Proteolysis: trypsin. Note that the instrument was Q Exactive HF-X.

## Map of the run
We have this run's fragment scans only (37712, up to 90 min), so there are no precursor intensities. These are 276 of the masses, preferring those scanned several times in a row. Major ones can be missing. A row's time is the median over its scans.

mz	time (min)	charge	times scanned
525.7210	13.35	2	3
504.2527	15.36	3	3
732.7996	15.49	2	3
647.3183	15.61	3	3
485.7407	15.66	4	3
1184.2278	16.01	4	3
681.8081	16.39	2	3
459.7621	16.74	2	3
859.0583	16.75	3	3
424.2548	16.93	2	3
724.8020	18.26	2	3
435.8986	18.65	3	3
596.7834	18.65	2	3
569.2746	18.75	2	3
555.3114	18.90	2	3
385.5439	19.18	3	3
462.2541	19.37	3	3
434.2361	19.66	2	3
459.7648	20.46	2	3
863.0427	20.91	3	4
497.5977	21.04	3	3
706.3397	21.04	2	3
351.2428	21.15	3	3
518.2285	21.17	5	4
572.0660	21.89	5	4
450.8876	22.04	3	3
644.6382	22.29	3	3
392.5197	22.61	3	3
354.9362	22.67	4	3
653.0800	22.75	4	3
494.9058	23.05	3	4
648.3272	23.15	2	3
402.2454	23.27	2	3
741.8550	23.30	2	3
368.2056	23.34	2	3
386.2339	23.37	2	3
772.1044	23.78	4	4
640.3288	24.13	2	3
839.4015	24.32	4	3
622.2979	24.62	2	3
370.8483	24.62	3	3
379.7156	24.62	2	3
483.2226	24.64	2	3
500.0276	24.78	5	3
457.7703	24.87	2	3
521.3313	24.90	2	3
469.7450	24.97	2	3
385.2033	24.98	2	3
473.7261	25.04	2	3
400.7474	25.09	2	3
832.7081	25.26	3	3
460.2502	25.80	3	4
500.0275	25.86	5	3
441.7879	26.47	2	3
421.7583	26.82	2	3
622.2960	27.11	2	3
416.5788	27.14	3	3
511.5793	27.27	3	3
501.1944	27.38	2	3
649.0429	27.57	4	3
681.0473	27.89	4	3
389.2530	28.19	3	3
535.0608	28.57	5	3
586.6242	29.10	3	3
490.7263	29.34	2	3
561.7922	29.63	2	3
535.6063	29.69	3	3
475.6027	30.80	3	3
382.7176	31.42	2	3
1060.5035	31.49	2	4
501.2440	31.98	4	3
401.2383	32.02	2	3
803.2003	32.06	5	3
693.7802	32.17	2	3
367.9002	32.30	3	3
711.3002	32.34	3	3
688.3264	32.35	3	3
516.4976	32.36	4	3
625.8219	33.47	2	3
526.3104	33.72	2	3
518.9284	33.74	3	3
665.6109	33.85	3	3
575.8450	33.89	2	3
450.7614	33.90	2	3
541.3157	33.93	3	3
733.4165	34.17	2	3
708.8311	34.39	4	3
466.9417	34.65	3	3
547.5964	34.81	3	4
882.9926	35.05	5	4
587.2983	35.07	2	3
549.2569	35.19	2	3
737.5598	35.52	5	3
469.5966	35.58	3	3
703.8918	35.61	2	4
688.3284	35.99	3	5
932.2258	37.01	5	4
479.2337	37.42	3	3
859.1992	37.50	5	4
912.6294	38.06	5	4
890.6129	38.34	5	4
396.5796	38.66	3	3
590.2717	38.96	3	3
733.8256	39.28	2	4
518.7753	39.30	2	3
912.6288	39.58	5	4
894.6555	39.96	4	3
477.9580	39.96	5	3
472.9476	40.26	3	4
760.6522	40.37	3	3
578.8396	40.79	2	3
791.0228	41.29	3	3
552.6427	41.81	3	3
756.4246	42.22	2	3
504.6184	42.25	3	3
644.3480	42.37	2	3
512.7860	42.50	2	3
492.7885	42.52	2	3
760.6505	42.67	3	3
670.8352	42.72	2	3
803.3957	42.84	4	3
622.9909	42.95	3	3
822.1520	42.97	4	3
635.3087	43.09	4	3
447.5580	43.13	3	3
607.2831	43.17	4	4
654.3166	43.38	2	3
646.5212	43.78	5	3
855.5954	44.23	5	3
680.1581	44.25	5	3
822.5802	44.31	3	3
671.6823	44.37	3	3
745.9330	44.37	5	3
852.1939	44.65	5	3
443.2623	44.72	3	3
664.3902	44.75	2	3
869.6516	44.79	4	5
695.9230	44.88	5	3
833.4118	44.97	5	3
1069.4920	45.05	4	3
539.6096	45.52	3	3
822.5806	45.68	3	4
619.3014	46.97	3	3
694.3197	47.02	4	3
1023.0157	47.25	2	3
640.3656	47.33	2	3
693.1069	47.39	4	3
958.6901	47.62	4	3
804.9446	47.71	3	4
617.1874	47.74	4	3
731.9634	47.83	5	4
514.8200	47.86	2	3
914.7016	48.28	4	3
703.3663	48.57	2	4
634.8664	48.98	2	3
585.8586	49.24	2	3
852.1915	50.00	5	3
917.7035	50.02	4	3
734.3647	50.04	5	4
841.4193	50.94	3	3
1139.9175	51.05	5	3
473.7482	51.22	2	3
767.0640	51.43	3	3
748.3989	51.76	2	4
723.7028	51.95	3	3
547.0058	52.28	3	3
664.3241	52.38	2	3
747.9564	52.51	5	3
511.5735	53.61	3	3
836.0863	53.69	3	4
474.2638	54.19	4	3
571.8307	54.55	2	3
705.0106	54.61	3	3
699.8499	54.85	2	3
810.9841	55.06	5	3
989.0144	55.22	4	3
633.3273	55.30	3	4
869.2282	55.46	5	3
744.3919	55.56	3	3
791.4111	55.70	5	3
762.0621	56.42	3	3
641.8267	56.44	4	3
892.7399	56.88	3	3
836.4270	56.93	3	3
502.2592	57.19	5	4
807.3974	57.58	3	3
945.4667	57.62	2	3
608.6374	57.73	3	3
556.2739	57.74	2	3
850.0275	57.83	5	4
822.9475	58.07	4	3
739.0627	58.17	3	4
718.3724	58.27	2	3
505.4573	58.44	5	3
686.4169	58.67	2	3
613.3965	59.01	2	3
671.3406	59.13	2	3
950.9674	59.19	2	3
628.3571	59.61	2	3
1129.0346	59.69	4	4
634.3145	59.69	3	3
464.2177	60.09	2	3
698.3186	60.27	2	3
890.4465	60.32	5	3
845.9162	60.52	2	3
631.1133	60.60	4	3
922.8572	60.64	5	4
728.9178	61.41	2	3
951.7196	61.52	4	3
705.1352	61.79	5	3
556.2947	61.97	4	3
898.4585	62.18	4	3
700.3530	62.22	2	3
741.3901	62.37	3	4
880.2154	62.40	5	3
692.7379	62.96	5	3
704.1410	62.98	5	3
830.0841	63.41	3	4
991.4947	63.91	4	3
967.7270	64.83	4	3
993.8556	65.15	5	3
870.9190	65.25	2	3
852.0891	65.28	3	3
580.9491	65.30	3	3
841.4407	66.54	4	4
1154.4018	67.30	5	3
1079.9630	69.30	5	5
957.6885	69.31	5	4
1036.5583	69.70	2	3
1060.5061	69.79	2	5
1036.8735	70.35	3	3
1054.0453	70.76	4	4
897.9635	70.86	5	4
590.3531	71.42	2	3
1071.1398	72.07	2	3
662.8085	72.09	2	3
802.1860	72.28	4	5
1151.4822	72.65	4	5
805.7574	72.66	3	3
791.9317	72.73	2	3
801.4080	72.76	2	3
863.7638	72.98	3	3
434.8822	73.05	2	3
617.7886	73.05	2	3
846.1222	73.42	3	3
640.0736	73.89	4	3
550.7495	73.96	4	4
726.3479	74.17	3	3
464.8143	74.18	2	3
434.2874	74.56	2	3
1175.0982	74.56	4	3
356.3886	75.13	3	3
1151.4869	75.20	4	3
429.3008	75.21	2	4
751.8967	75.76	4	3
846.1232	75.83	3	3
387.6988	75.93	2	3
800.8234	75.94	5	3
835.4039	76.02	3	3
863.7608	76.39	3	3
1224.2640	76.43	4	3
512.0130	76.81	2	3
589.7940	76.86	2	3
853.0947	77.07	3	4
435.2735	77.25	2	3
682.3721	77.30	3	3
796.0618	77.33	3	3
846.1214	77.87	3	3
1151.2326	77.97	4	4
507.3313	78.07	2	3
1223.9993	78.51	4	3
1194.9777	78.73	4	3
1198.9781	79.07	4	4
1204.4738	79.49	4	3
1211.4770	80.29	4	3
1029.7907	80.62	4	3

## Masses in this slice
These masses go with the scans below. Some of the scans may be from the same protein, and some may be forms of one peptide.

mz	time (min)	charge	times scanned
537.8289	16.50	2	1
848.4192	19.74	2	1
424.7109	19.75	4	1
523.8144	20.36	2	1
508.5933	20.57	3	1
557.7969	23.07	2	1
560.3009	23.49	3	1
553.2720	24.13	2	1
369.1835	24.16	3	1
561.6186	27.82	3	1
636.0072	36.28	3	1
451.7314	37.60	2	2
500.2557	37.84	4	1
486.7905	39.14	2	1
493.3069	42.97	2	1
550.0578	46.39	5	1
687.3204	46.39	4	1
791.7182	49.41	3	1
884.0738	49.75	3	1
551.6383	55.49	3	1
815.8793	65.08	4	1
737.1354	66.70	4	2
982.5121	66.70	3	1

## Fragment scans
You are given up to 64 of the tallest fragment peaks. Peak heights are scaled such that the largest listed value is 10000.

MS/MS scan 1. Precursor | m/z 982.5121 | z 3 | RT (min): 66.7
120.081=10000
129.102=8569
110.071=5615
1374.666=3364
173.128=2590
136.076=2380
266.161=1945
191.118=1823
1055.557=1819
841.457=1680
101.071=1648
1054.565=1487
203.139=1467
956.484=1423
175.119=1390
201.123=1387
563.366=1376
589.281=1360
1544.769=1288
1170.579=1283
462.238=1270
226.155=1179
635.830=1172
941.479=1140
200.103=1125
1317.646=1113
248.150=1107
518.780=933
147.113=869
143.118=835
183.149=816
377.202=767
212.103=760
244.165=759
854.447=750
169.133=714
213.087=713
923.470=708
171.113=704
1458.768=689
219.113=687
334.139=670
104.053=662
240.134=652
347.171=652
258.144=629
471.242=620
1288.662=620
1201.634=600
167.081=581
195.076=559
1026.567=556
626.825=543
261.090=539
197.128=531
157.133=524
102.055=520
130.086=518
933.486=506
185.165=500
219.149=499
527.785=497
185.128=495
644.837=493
Labelled peaks: y(1) +R 175.119, y(4) +FLK 563.366, y(6) +YD 841.457, y(7) +D 956.484, y(8) +V 1055.557, y(9) +D 1170.579, y(10) +F 1317.646, y(11) +G 1374.666, y(13) +GI 1544.769, b(7) 854.447, b(8) +S 941.479, b(8)++ 471.242, b(9) +L 1054.565, b(9)++ 527.785, b(10) +F 1201.634, b(11) +S 1288.662, b(11)++ 644.837, b(13) +LG 1458.768, b(8)-H2O 923.470, b(8)-H2O++ 462.238, b(9)-H2O++ 518.780, b(11)-H2O++ 635.830, a(1) 101.071, a(9) 1026.567, int(LG-CO) 143.118, int(LG) 171.113, int(IS-CO) 173.128, int(IS) 201.123, int(SLG-H2O) 240.134, int(SLG) 258.144, F immonium 120.081, Y immonium 136.076
Top candidate: QNIRDNISLFSLGIGFDVDYDFLKR
How sure: confident, 99%

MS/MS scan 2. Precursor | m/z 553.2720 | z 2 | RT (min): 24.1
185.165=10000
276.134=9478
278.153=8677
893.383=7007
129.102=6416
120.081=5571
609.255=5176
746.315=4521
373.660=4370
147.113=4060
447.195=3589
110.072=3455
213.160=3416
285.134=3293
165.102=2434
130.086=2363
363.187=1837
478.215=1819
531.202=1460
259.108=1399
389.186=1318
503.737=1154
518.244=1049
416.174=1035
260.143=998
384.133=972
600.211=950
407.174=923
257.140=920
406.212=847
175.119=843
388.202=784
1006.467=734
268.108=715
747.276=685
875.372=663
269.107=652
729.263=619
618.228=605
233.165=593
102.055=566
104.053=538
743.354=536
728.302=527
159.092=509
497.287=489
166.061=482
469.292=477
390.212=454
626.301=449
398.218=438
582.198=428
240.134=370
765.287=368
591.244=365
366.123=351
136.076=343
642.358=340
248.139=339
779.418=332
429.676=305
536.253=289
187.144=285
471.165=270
Labelled peaks: y(1) +K 147.113, y(3) +SE 363.187, y(4) +D 478.215, y(5) +M 609.255, y(6) +H 746.315, y(6)++ 373.660, y(7) +F 893.383, y(7)++ 447.195, y(8) +I 1006.467, y(8)++ 503.737, b(2) +VI 213.160, b(4) +FH 497.287, b(6) +MD 743.354, y(1)-H2O 129.102, y(1)-NH3 130.086, y(5)-H2O 591.244, y(6)-H2O 728.302, y(7)-H2O 875.372, a(2) 185.165, a(4) 469.292, int(FH-CO) 257.140, int(HM) 269.107, int(FH) 285.134, int(HMD) 384.133, int(IFH) 398.218, int(FHM) 416.174, int(HMDS) 471.165, int(FHMD) 531.202, E immonium 102.055, M immonium 104.053, H immonium 110.072, F immonium 120.081
Top candidate: VIFHMDSEK
How sure: confident, 99%

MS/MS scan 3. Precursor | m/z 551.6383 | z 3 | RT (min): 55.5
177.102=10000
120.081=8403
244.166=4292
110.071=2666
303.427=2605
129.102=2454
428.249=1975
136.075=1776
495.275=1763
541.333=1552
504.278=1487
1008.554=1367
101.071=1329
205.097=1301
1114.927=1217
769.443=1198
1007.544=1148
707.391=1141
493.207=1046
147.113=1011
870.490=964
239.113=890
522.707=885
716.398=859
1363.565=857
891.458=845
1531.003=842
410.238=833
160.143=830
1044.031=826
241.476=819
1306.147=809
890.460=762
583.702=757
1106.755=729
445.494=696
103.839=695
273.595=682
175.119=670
Labelled peaks: y(1) +K 147.113, y(2) +P 244.166, y(4) +PS 428.249, y(5) +L 541.333, y(7) +LD 769.443, y(8) +T 870.490, y(9) +H 1007.544, y(9)++ 504.278, b(2) +GF 205.097, y(1)-H2O 129.102, y(4)-H2O 410.238, y(9)-H2O++ 495.275, y(13)-NH3++ 716.398, a(2) 177.102, int(HT) 239.113, Q immonium 101.071, H immonium 110.071, F immonium 120.081, y(9) iso1 1008.554
Top candidate: GFQSLIHTLDLPSPK
How sure: confident, 99%

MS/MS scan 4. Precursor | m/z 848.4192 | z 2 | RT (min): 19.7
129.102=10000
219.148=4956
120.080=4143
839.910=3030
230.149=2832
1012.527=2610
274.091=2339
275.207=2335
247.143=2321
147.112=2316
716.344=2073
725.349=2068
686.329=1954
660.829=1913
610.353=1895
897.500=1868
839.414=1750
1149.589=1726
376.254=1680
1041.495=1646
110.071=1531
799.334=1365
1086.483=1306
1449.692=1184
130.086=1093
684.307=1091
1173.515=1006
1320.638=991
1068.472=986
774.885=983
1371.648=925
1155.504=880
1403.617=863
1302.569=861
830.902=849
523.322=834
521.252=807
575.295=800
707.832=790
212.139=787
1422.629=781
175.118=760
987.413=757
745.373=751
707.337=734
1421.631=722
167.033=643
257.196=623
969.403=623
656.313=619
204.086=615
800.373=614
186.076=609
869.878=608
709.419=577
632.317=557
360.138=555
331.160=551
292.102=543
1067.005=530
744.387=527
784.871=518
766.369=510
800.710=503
Labelled peaks: y(1) +K 147.112, y(2) +K 275.207, y(3) +T 376.254, y(4) +F 523.322, y(5) +S 610.353, y(6) +V 709.419, y(8) +ST 897.500, y(9) +D 1012.527, y(10) +H 1149.589, y(10)++ 575.295, y(11)++ +N 632.317, y(12) +G 1320.638, y(12)++ 660.829, y(13) +E 1449.692, y(13)++ 725.349, y(14)++ +V 774.885, b(2) +FV 247.143, b(6) 684.307, b(7) +D 799.334, b(9) +ST 987.413, b(10) +V 1086.483, b(11) +S 1173.515, b(13) +FT 1421.631, y(1)-H2O 129.102, y(1)-NH3 130.086, y(2)-H2O 257.196, y(13)-H2O++ 716.344, b(9)-H2O 969.403, b(10)-H2O 1068.472, b(11)-H2O 1155.504, b(12)-H2O 1302.569, b(13)-H2O 1403.617, a(2) 219.148, a(6) 656.313, precursor-H2O++ 839.414, precursor-NH3++ 839.910, int(TK-H2O) 212.139, int(TK) 230.149, H immonium 110.071, F immonium 120.080, b(13) iso1 1422.629
Top candidate: FVEGNHDSTVSFTKK
How sure: confident, 99%

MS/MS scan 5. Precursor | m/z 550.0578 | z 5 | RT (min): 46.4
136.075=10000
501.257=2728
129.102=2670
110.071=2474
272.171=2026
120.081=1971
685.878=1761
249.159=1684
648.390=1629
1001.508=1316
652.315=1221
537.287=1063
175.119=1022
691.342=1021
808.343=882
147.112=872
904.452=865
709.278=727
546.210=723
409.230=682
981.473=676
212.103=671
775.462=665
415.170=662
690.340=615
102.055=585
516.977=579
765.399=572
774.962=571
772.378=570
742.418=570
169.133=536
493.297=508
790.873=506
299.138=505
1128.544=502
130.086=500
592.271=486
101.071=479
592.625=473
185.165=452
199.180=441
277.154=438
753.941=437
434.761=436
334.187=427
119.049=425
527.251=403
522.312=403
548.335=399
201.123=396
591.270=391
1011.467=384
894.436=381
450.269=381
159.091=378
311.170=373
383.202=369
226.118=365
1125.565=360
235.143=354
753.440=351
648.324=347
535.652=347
Labelled peaks: y(1) +R 175.119, y(2) +P 272.171, y(3) +H 409.230, y(4) +Q 537.287, y(5) +D 652.315, y(6) +L 765.399, y(6)++ 383.202, y(7) +E 894.436, y(8) +S 981.473, y(9) +F 1128.544, y(12)+++ +HWQ 527.251, y(14)+++ +PV 592.625, b(3) +NYH 415.170, b(4) +M 546.210, b(5) +Y 709.278, b(6) +V 808.343, int(PVH) 334.187, int(PVHWQ) 648.324, Q immonium 101.071, E immonium 102.055, H immonium 110.071, F immonium 120.081, Y immonium 136.075, W immonium 159.091
Top candidate: NYHMYVYPVHWQFSELDQHPR
How sure: confident, 99%

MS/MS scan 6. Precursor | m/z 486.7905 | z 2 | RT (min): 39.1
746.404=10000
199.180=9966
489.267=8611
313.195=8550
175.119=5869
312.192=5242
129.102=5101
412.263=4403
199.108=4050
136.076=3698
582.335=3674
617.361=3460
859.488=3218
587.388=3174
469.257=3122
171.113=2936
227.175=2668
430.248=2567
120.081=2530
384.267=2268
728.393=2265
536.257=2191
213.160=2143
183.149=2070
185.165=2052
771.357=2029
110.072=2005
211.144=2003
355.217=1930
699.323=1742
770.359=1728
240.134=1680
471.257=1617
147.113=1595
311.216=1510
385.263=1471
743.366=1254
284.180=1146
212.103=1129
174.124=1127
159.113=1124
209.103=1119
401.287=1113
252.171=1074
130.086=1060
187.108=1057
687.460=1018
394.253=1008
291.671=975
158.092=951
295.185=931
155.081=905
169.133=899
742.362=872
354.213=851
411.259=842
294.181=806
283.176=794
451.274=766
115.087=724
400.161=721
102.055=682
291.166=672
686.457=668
Labelled peaks: y(1) +K 147.113, y(3) +GS 291.166, y(5) +PT 489.267, y(6) +K 617.361, y(7) +E 746.404, y(8) +I 859.488, y(8)++ 430.248, b(2) +II 227.175, y(1)-H2O 129.102, y(1)-NH3 130.086, y(5)-H2O 471.257, y(7)-H2O 728.393, a(2) 199.180, E immonium 102.055
Top candidate: IIEKPTGSK
How sure: confident, 99%

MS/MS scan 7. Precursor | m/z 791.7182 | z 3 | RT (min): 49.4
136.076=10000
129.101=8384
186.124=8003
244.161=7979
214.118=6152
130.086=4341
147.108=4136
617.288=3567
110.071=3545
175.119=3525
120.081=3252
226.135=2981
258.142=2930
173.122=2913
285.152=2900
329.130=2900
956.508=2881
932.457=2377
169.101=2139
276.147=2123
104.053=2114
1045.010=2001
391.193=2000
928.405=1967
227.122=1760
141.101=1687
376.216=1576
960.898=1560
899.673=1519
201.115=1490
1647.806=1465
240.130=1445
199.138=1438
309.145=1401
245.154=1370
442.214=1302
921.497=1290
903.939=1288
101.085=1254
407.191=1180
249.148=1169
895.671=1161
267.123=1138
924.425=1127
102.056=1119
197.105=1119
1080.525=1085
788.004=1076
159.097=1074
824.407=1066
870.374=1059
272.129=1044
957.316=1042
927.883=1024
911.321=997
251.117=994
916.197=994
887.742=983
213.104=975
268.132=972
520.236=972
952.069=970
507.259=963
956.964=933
Labelled peaks: y(3) +TQK 376.216, y(4) +M 507.259, y(14) 1647.806, y(14)++ 824.407, y(18)++ 1045.010, y(19)++ +A 1080.525, b(2) +NV 214.118, b(3) +A 285.152, y(1)-H2O 129.101, y(1)-NH3 130.086, y(2)-NH3 258.142, b(3)-NH3 268.132, a(2) 186.124, int(PAC(cam)) 329.130, int(PAC(cam)L) 442.214, E immonium 102.056, M immonium 104.053
Top candidate: NVAPAC(cam)LPEKDWAEATLMTQK
How sure: probable, 90%

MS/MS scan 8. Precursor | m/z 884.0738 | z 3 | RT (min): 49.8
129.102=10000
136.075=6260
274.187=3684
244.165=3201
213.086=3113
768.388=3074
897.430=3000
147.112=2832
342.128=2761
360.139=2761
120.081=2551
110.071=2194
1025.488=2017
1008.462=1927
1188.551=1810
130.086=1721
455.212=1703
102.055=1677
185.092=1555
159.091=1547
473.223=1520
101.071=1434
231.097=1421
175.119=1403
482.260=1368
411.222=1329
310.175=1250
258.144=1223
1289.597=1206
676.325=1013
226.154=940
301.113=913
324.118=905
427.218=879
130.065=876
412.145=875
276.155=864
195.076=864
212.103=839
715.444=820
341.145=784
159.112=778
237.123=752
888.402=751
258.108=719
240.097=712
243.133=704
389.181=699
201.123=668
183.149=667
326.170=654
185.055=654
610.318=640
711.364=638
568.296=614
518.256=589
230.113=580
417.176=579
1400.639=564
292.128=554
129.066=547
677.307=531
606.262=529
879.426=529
Labelled peaks: y(1) +K 147.112, y(2) +Y 310.175, y(3) +T 411.222, y(4) +A 482.260, y(5) +Q 610.318, y(6) +T 711.364, y(7) +G 768.388, y(8) +E 897.430, y(9) +Q 1025.488, y(10) +Y 1188.551, y(11) +T 1289.597, b(2) +ET 231.097, b(3) +E 360.139, b(4) +I 473.223, y(1)-H2O 129.102, y(1)-NH3 130.086, y(8)-H2O 879.426, y(9)-NH3 1008.462, y(12)-NH3 1400.639, b(2)-H2O 213.086, b(3)-H2O 342.128, b(4)-H2O 455.212, b(5)-H2O 568.296, a(1) 102.055, int(LS) 201.123, int(QT-H2O) 212.103, int(QT) 230.113, int(EQ-H2O) 240.097, int(EI) 243.133, int(EQ) 258.108, int(LSG) 258.144, int(YQ) 292.128, int(WTE) 417.176, Q immonium 101.071, Y immonium 136.075, W immonium 159.091
Top candidate: ETEILSGSWTEQTYQEGTQATYK
How sure: confident, 99%

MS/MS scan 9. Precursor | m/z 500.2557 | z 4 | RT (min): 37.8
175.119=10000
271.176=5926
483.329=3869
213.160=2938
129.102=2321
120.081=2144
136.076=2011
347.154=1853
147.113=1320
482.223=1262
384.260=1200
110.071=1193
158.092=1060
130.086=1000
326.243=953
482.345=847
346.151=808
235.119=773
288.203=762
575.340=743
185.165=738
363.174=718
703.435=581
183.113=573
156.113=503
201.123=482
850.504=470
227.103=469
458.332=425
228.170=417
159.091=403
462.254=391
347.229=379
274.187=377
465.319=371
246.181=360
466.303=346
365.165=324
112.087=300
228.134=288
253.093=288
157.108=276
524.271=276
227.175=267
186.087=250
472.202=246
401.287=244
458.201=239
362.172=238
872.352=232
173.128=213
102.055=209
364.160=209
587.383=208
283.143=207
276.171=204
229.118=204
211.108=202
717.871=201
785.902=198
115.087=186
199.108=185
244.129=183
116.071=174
Labelled peaks: y(1) +K 147.113, y(2) +V 246.181, y(3) +T 347.229, y(4) +D 462.254, y(5) +I 575.340, y(6) +K 703.435, y(7) +F 850.504, y(13)++ 785.902, y(13)+++ 524.271, b(2) +LN 228.134, b(5)++ +AEH 283.143, y(1)-H2O 129.102, y(1)-NH3 130.086, y(2)-H2O 228.170, b(2)-NH3 211.108, a(3) 271.176, E immonium 102.055, H immonium 110.071, F immonium 120.081, Y immonium 136.076
Top candidate: LNAEHDGTFYFKIDTVK
How sure: confident, 99%

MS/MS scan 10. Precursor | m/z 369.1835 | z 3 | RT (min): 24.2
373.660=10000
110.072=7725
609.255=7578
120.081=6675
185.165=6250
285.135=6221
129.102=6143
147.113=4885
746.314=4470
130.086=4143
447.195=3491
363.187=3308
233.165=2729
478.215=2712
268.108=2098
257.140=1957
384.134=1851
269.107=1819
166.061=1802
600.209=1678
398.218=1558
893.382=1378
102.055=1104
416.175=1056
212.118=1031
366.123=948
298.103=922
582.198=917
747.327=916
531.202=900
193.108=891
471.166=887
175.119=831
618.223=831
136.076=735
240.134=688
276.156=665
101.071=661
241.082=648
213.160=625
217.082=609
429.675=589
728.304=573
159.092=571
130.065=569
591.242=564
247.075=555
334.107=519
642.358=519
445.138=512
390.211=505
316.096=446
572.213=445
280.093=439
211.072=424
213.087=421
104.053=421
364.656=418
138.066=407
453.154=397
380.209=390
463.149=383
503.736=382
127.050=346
Same neutral mass as scan 2, in a different charge state and at about the same time. Recurring here: scan 2's y(3), y(4), y(5), y(6), y(6)++, y(7), y(7)++ and y(8)++.
Labelled peaks: y(1) +K 147.113, y(2) +E 276.156, y(3) +S 363.187, y(4) +D 478.215, y(5) +M 609.255, y(6) +H 746.314, y(6)++ 373.660, y(7) +F 893.382, y(7)++ 447.195, y(8)++ +I 503.736, b(2) +VI 213.160, y(1)-H2O 129.102, y(1)-NH3 130.086, y(5)-H2O 591.242, y(6)-H2O 728.304, y(6)-H2O++ 364.656, a(2) 185.165, int(SE) 217.082, int(MD) 247.075, int(FH-CO) 257.140, int(HM) 269.107, int(FH) 285.135, int(MDS-H2O) 316.096, int(MDS) 334.107, int(HMD) 384.134, int(IFH) 398.218, int(FHM) 416.175, int(MDSE) 463.149, int(HMDS) 471.166, int(FHMD) 531.202, E immonium 102.055, M immonium 104.053, H immonium 110.072, F immonium 120.081
Top candidate: VIFHMDSEK
How sure: confident, 99%

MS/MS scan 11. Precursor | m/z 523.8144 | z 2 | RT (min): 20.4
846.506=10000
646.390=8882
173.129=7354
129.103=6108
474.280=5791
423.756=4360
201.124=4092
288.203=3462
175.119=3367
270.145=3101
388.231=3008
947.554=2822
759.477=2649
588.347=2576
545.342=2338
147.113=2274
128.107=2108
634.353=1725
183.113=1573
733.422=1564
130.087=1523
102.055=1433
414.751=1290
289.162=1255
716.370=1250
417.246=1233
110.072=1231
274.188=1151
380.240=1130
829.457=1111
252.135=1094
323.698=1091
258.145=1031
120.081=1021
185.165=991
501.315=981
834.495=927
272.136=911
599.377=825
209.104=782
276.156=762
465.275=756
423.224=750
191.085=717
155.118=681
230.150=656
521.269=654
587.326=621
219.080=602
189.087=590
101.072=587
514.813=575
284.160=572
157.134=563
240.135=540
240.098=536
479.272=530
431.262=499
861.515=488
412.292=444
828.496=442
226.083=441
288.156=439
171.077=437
Labelled peaks: y(1) +R 175.119, y(2) +L 288.203, y(3) +E 417.246, y(4) +K 545.342, y(5) +T 646.390, y(5)++ 323.698, y(6) +I 759.477, y(6)++ 380.240, y(7) +S 846.506, y(7)++ 423.756, y(8) +T 947.554, y(8)++ 474.280, b(2) +VT 201.124, b(3) +S 288.156, y(7)-H2O 828.496, y(7)-H2O++ 414.751, y(8)-H2O++ 465.275, b(2)-H2O 183.113, b(3)-H2O 270.145, a(2) 173.129, precursor-H2O++ 514.813, int(TS-H2O) 171.077, int(TS) 189.087, int(TK) 230.150, int(KE-H2O) 240.135, int(KE) 258.145, E immonium 102.055
Top candidate: VTSITKELR
How sure: confident, 99%

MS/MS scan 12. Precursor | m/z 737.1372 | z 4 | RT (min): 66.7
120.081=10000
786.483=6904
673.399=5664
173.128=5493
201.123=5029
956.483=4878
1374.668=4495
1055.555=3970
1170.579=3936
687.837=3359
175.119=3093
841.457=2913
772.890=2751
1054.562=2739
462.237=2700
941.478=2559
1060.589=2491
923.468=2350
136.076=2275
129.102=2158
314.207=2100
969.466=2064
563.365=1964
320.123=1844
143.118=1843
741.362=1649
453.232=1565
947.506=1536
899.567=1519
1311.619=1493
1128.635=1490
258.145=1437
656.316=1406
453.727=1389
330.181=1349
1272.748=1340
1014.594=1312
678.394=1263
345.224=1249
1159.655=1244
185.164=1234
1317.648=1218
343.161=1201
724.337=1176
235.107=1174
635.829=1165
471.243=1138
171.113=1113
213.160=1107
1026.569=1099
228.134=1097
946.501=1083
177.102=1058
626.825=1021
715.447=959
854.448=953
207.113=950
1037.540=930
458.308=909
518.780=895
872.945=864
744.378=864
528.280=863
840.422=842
The same neutral mass as scan 1, at another charge and at about the same time. The peaks in common include that scan's y(1), y(4), y(6), y(7), y(8), y(9), y(10) and y(11).
Labelled peaks: y(1) +R 175.119, y(4) +FLK 563.365, y(5) +D 678.394, y(6) +Y 841.457, y(7) +D 956.483, y(8) +V 1055.555, y(8)++ 528.280, y(9) +D 1170.579, y(10) +F 1317.648, y(11) +G 1374.668, y(11)++ 687.837, y(12)++ +I 744.378, y(13)++ +G 772.890, y(15)++ +SL 872.945, b(6) 741.362, b(7) +I 854.448, b(8) +S 941.478, b(8)++ 471.243, b(9) +L 1054.562, b(6)-NH3 724.337, b(8)-H2O 923.468, b(8)-H2O++ 462.237, b(9)-NH3 1037.540, b(9)-H2O++ 518.780, b(11)-H2O++ 635.829, a(9) 1026.569, int(LG-CO) 143.118, int(LG) 171.113, int(IS-CO) 173.128, int(IS) 201.123, int(FS-CO) 207.113, int(NI) 228.134, int(FS) 235.107, int(SLG) 258.145, int(ISL) 314.207, int(GFD) 320.123, int(DNI) 343.161, F immonium 120.081, Y immonium 136.076
Top candidate: QNIRDNISLFSLGIGFDVDYDFLKR
How sure: confident, 99%

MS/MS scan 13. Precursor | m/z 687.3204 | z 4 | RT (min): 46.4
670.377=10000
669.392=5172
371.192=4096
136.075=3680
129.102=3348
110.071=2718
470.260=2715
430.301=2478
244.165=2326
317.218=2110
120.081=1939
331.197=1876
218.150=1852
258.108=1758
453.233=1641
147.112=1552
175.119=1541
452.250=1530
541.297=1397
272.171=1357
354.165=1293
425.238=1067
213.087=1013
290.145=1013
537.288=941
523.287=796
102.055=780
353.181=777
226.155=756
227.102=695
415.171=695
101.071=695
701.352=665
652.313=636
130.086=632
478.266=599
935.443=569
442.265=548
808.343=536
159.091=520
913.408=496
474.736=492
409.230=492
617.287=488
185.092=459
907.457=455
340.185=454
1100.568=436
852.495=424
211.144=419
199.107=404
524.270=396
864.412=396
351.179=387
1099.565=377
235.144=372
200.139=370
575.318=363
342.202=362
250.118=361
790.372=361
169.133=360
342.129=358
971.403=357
Same neutral mass as scan 5, at another charge and at about the same time. The peaks in common include that scan's b(3), b(6), y(1), y(2), y(3), y(4) and y(5).
Labelled peaks: y(1) +R 175.119, y(2) +P 272.171, y(3) +H 409.230, y(4) +Q 537.288, y(5) +D 652.313, y(12)++ 790.372, b(3) +NYH 415.171, b(6) +MYV 808.343, b(7) +Y 971.403, a(2) 250.118, Q immonium 101.071, E immonium 102.055, H immonium 110.071, F immonium 120.081, Y immonium 136.075, W immonium 159.091
Top candidate: NYHMYVYPVHWQFSELDQHPR
How sure: probable, 90%

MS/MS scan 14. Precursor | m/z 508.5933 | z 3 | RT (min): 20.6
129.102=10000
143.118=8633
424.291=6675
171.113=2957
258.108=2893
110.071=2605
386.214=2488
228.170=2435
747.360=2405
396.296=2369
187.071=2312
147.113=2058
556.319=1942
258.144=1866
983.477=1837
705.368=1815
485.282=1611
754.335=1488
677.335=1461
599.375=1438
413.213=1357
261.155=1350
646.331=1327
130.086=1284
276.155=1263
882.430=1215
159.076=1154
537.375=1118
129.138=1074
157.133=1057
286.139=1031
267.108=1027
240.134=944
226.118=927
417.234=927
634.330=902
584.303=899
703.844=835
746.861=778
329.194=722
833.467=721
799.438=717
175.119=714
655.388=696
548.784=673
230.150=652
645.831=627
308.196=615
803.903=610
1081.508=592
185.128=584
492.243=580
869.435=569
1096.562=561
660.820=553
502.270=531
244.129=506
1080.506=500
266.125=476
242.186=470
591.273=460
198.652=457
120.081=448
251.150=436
Labelled peaks: y(1) +K 147.113, y(2) +N 261.155, y(5) +NSE 591.273, y(6) +Y 754.335, y(7) +K 882.430, y(8) +T 983.477, y(8)++ 492.243, y(9) +L 1096.562, y(9)++ 548.784, y(10)++ +A 584.303, y(12)++ +DA 677.335, b(2) +AV 171.113, b(3) +D 286.139, y(1)-H2O 129.102, y(1)-NH3 130.086, y(2)-NH3 244.129, a(2) 143.118, a(3) 258.144, int(DAA) 258.108
Top candidate: AVDAALTKYNSENK
How sure: confident, 99%

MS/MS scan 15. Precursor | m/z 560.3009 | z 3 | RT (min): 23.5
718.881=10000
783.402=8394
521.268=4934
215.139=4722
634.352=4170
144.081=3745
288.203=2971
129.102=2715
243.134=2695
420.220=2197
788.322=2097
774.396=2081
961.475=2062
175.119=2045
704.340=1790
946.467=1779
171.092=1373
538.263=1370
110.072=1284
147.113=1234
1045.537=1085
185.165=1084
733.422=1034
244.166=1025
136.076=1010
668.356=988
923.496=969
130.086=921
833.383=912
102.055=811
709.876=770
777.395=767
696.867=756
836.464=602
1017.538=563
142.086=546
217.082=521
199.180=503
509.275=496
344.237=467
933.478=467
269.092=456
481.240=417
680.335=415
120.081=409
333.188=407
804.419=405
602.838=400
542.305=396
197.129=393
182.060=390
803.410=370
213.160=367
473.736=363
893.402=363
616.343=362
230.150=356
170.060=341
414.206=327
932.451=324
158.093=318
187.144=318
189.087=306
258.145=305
Labelled peaks: y(1) +R 175.119, y(3) +SA 333.188, y(4) +S 420.220, y(5) +T 521.268, y(6) +L 634.352, y(7) +V 733.422, y(10)++ +REK(cm) 602.838, y(11)++ +M 668.356, y(12)++ +T 718.881, y(13)++ +E 783.402, b(2) +IE 243.134, b(7) 946.467, b(7)++ 473.736, b(8) +V 1045.537, y(1)-NH3 158.093, y(6)-H2O 616.343, y(12)-H2O++ 709.876, y(13)-H2O++ 774.396, a(2) 215.139, a(8) 1017.538, int(VL-CO) 185.165, int(TS) 189.087, int(VL) 213.160, E immonium 102.055
Top candidate: IETMREK(cm)VLTSSAR
How sure: likely, 70%

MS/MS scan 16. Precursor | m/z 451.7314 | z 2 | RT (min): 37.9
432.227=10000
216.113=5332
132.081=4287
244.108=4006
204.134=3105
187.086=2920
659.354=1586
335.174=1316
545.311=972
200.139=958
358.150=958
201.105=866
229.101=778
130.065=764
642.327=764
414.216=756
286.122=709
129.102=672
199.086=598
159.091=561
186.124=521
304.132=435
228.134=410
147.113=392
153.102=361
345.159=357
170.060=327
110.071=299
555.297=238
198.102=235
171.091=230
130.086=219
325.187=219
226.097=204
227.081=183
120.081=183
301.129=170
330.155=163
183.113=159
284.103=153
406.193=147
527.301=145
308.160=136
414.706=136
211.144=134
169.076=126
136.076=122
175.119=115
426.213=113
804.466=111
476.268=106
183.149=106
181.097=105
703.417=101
Labelled peaks: y(1) +K 147.113, y(2) +G 204.134, y(3) +M 335.174, y(4) +P 432.227, y(5) +I 545.311, y(6) +N 659.354, b(2) +GW 244.108, b(3) +N 358.150, y(1)-H2O 129.102, y(1)-NH3 130.086, y(2)-H2O 186.124, y(4)-H2O 414.216, y(6)-NH3 642.327, y(7)-NH3++ 414.706, b(2)-H2O 226.097, a(2) 216.113, a(3) 330.155, int(IP-CO) 183.149, int(NI-CO) 200.139, int(PM-CO) 201.105, int(IP) 211.144, int(NI) 228.134, int(PM) 229.101, int(PMG) 286.122, int(WN) 301.129, int(NIP) 325.187, W immonium 159.091
Top candidate: GWNIPMGK
How sure: confident, 99%

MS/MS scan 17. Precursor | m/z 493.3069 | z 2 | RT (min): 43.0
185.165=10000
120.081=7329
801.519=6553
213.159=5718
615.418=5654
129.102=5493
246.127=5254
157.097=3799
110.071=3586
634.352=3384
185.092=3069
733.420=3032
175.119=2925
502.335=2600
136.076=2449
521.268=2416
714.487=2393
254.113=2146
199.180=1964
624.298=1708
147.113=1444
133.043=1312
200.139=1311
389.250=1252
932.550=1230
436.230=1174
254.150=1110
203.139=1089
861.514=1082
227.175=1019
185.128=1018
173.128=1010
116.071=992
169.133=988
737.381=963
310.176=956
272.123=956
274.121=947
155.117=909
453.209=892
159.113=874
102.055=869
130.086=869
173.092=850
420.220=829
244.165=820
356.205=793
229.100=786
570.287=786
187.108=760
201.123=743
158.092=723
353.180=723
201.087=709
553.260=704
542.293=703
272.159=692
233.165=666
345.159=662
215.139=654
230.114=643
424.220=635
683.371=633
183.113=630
Labelled peaks: y(1) +R 175.119, y(3) +TL 389.250, y(4) +L 502.335, y(5) +L 615.418, y(6) +V 714.487, y(7) +S 801.519, b(2) +SP 185.092, b(3) +S 272.123, y(1)-NH3 158.092, b(3)-H2O 254.113, b(4)-H2O 353.180, a(2) 157.097
Top candidate: SPSVLLTLR
How sure: confident, 99%

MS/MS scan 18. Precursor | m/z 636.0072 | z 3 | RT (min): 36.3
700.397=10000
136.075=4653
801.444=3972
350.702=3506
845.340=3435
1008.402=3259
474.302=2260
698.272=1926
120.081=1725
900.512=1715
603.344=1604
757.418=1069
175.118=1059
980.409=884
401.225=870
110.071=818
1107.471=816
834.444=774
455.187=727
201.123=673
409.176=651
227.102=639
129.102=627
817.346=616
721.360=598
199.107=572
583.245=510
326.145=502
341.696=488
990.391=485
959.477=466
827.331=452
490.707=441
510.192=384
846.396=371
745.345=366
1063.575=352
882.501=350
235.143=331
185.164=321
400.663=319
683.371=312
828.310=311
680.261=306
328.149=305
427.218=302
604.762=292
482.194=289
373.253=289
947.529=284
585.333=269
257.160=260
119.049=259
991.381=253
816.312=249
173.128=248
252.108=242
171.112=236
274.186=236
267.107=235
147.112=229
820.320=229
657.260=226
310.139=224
Labelled peaks: y(1) +K 147.112, y(7) 745.345, y(8) +T 846.396, y(9) +L 959.477, b(2) +NH 252.108, b(7) 721.360, b(8) +L 834.444, b(9) +I 947.529, y(1)-H2O 129.102, H immonium 110.071
Top candidate: NHLELGGLILTSGEHTSK
How sure: probable, 90%
Likely interfering peptide: STHEQDFYVTPETVVR [z=3] - y(1) 175.118, y(2) 274.186, b(3) 326.145, y(3) 373.253, b(4) 455.187, y(4) 474.302, b(5) 583.245, y(5) 603.344, b(6) 698.272, y(6) 700.397, y(7) 801.444, b(7) 845.340, y(8) 900.512, b(8) 1008.402, y(9) 1063.575, b(9) 1107.471

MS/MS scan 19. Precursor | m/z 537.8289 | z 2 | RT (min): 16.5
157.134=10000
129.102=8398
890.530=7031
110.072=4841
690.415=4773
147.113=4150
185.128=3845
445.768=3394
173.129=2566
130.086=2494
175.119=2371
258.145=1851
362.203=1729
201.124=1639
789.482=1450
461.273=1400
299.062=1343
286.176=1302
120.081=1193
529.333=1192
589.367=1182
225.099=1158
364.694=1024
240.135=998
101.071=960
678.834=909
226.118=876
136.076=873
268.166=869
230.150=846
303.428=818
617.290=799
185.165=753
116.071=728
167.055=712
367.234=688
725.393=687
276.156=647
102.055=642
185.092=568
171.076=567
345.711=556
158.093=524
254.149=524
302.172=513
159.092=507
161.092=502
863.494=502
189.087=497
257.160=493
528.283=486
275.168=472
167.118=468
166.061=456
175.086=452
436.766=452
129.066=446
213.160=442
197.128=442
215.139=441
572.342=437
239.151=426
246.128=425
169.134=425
Labelled peaks: y(1) +K 147.113, y(2) +Q 275.168, y(3) +S 362.203, y(4) +V 461.273, y(5) +K 589.367, y(6) +T 690.415, y(6)++ 345.711, y(7) +V 789.482, y(8) +T 890.530, y(8)++ 445.768, b(2) +AI 185.128, b(3) +T 286.176, y(1)-H2O 129.102, y(1)-NH3 130.086, y(2)-H2O 257.160, y(2)-NH3 258.145, y(5)-NH3 572.342, y(8)-H2O++ 436.766, b(2)-H2O 167.118, b(3)-H2O 268.166, b(4)-H2O 367.234, a(2) 157.134, int(TV-CO) 173.129, int(IT-H2O) 197.128, int(TV) 201.124, int(IT) 215.139, int(TK) 230.150, int(TVT) 302.172, Q immonium 101.071
Top candidate: AITVTKVSQK
How sure: confident, 99%

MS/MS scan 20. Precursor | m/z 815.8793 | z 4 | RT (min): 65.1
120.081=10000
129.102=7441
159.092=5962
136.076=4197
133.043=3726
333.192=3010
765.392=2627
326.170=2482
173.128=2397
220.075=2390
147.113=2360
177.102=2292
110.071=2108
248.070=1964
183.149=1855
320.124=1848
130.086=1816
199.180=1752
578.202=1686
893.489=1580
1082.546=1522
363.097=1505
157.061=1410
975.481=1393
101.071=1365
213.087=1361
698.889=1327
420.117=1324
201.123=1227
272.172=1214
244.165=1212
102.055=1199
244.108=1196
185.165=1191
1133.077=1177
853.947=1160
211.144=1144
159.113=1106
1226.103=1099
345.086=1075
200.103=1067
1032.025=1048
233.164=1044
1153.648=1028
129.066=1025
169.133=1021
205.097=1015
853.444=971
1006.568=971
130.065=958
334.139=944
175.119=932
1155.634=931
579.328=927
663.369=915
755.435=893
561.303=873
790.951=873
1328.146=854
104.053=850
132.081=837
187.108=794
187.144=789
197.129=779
Labelled peaks: y(1) +K 147.113, y(2) +W 333.192, y(4) +FV 579.328, y(6) +GE 765.392, y(7) +K 893.489, y(8) +L 1006.568, y(9) +F 1153.648, y(14)++ 853.444, y(16)++ +DE 975.481, y(17)++ +L 1032.025, y(18)++ +T 1082.546, y(19)++ +T 1133.077, y(21)++ +DA 1226.103, y(23)++ +GF 1328.146, b(2) +C(cam)S 248.070, b(3) +D 363.097, b(4) +G 420.117, y(1)-H2O 129.102, y(1)-NH3 130.086, b(3)-H2O 345.086, a(1) 133.043, a(2) 220.075, int(GF-CO) 177.102, int(GF) 205.097, int(GW) 244.108, int(GFD) 320.124, int(FDA) 334.139, E immonium 102.055, M immonium 104.053, H immonium 110.071, F immonium 120.081, W immonium 159.092, y(14)++ iso1 853.947
Top candidate: C(cam)SDGWGFDATTLDEHGNMLFLKGEFVWK
How sure: confident, 99%

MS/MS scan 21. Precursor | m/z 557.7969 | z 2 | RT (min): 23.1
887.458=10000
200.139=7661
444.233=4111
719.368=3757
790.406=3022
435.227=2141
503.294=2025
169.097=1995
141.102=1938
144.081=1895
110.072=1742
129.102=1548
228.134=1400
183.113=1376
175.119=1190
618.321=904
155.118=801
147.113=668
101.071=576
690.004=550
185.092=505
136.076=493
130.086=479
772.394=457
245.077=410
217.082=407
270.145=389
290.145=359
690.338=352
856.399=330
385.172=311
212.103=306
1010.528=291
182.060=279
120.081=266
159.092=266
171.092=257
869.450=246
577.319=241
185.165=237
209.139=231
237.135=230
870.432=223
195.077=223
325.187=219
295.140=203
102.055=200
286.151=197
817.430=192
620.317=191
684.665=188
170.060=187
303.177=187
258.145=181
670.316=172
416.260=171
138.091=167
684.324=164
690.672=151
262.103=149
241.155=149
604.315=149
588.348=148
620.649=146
Labelled peaks: y(1) +R 175.119, y(2) +Q 303.177, y(3) +I 416.260, y(4) +S 503.294, y(5) +D 618.321, y(6) +T 719.368, y(7) +A 790.406, y(8) +P 887.458, y(8)++ 444.233, b(2) +NL 228.134, b(3) +P 325.187, y(2)-NH3 286.151, y(7)-H2O 772.394, y(8)-H2O 869.450, y(8)-NH3 870.432, y(8)-H2O++ 435.227, a(2) 200.139, int(PA-CO) 141.102, int(PA) 169.097, int(TD) 217.082, int(PAT) 270.145, int(PATD) 385.172, Q immonium 101.071
Top candidate: NLPATDSIQR
How sure: confident, 99%

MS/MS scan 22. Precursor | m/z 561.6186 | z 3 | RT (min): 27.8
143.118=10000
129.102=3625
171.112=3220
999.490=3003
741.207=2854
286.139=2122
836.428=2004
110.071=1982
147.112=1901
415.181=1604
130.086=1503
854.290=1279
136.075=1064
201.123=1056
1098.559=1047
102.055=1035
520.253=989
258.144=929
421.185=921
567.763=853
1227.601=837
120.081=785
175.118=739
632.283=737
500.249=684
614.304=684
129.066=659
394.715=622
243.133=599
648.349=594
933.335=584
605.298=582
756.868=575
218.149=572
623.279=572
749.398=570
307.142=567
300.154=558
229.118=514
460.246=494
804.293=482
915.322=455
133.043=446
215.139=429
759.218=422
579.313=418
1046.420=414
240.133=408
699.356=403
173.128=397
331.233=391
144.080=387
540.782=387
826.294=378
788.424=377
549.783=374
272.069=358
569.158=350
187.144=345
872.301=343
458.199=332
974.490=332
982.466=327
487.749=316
Labelled peaks: y(1) +K 147.112, y(2) +C(cam) 307.142, y(3) +N 421.185, y(4) +V 520.253, y(5) +K 648.349, y(6) +T 749.398, y(7) +S 836.428, y(8) +Y 999.490, y(8)++ 500.249, y(9) +V 1098.559, y(9)++ 549.783, y(10) +E 1227.601, y(10)++ 614.304, y(12)++ +GI 699.356, y(13)++ +D 756.868, b(2) +AV 171.112, b(3) +D 286.139, y(1)-H2O 129.102, y(1)-NH3 130.086, y(8)-NH3 982.466, y(9)-H2O++ 540.782, y(10)-H2O++ 605.298, a(2) 143.118, a(3) 258.144, int(EV-CO) 201.123, int(IE-CO) 215.139, int(EV) 229.118, int(IE) 243.133, int(GIE) 300.154, int(DGIE) 415.181, E immonium 102.055, C(cam) immonium 133.043, Y immonium 136.075
Top candidate: AVDGIEVYSTKVNC(cam)K
How sure: confident, 99%

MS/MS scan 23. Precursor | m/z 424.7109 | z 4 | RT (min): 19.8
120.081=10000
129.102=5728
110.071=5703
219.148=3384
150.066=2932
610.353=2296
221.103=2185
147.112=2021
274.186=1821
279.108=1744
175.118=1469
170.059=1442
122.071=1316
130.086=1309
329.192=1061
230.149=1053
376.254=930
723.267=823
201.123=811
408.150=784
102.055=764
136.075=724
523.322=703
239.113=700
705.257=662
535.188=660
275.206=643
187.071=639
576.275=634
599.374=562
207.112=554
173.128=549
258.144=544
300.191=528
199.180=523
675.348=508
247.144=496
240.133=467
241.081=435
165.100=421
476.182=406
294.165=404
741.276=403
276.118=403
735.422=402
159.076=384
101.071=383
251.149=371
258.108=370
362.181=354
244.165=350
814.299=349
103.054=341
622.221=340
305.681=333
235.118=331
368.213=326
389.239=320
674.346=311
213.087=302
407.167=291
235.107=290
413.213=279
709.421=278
Same neutral mass as scan 4, in a different charge state and at about the same time. Shared peaks include scan 4's b(2), y(1), y(2), y(3), y(4), y(5) and y(6).
Labelled peaks: y(1) +K 147.112, y(2) +K 275.206, y(3) +T 376.254, y(4) +F 523.322, y(5) +S 610.353, y(5)++ 305.681, y(6) +V 709.421, b(2) +FV 247.144, y(1)-H2O 129.102, y(1)-NH3 130.086, a(2) 219.148, int(EG-CO) 159.076, int(TV-CO) 173.128, int(EG) 187.071, int(TV) 201.123, int(SF-CO) 207.112, int(TK) 230.149, int(SF) 235.107, E immonium 102.055, H immonium 110.071, F immonium 120.081
Top candidate: FVEGNHDSTVSFTKK
How sure: probable, 90%

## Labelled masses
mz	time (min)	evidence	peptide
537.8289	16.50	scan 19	AITVTKVSQK
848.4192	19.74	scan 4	FVEGNHDSTVSFTKK
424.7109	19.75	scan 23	FVEGNHDSTVSFTKK
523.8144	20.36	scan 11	VTSITKELR
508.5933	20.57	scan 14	AVDAALTKYNSENK
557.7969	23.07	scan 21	NLPATDSIQR
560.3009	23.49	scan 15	IETMREK(cm)VLTSSAR (uncertain)
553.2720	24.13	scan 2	VIFHMDSEK
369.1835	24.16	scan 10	VIFHMDSEK
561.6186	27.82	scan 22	AVDGIEVYSTKVNC(cam)K
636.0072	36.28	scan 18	NHLELGGLILTSGEHTSK
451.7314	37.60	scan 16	GWNIPMGK
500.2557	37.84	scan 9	LNAEHDGTFYFKIDTVK
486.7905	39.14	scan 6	IIEKPTGSK
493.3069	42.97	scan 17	SPSVLLTLR
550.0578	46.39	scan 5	NYHMYVYPVHWQFSELDQHPR
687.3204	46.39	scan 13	NYHMYVYPVHWQFSELDQHPR
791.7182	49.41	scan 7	NVAPAC(cam)LPEKDWAEATLMTQK
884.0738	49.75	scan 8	ETEILSGSWTEQTYQEGTQATYK
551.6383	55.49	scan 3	GFQSLIHTLDLPSPK
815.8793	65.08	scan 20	C(cam)SDGWGFDATTLDEHGNMLFLKGEFVWK
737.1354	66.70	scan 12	QNIRDNISLFSLGIGFDVDYDFLKR
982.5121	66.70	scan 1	QNIRDNISLFSLGIGFDVDYDFLKR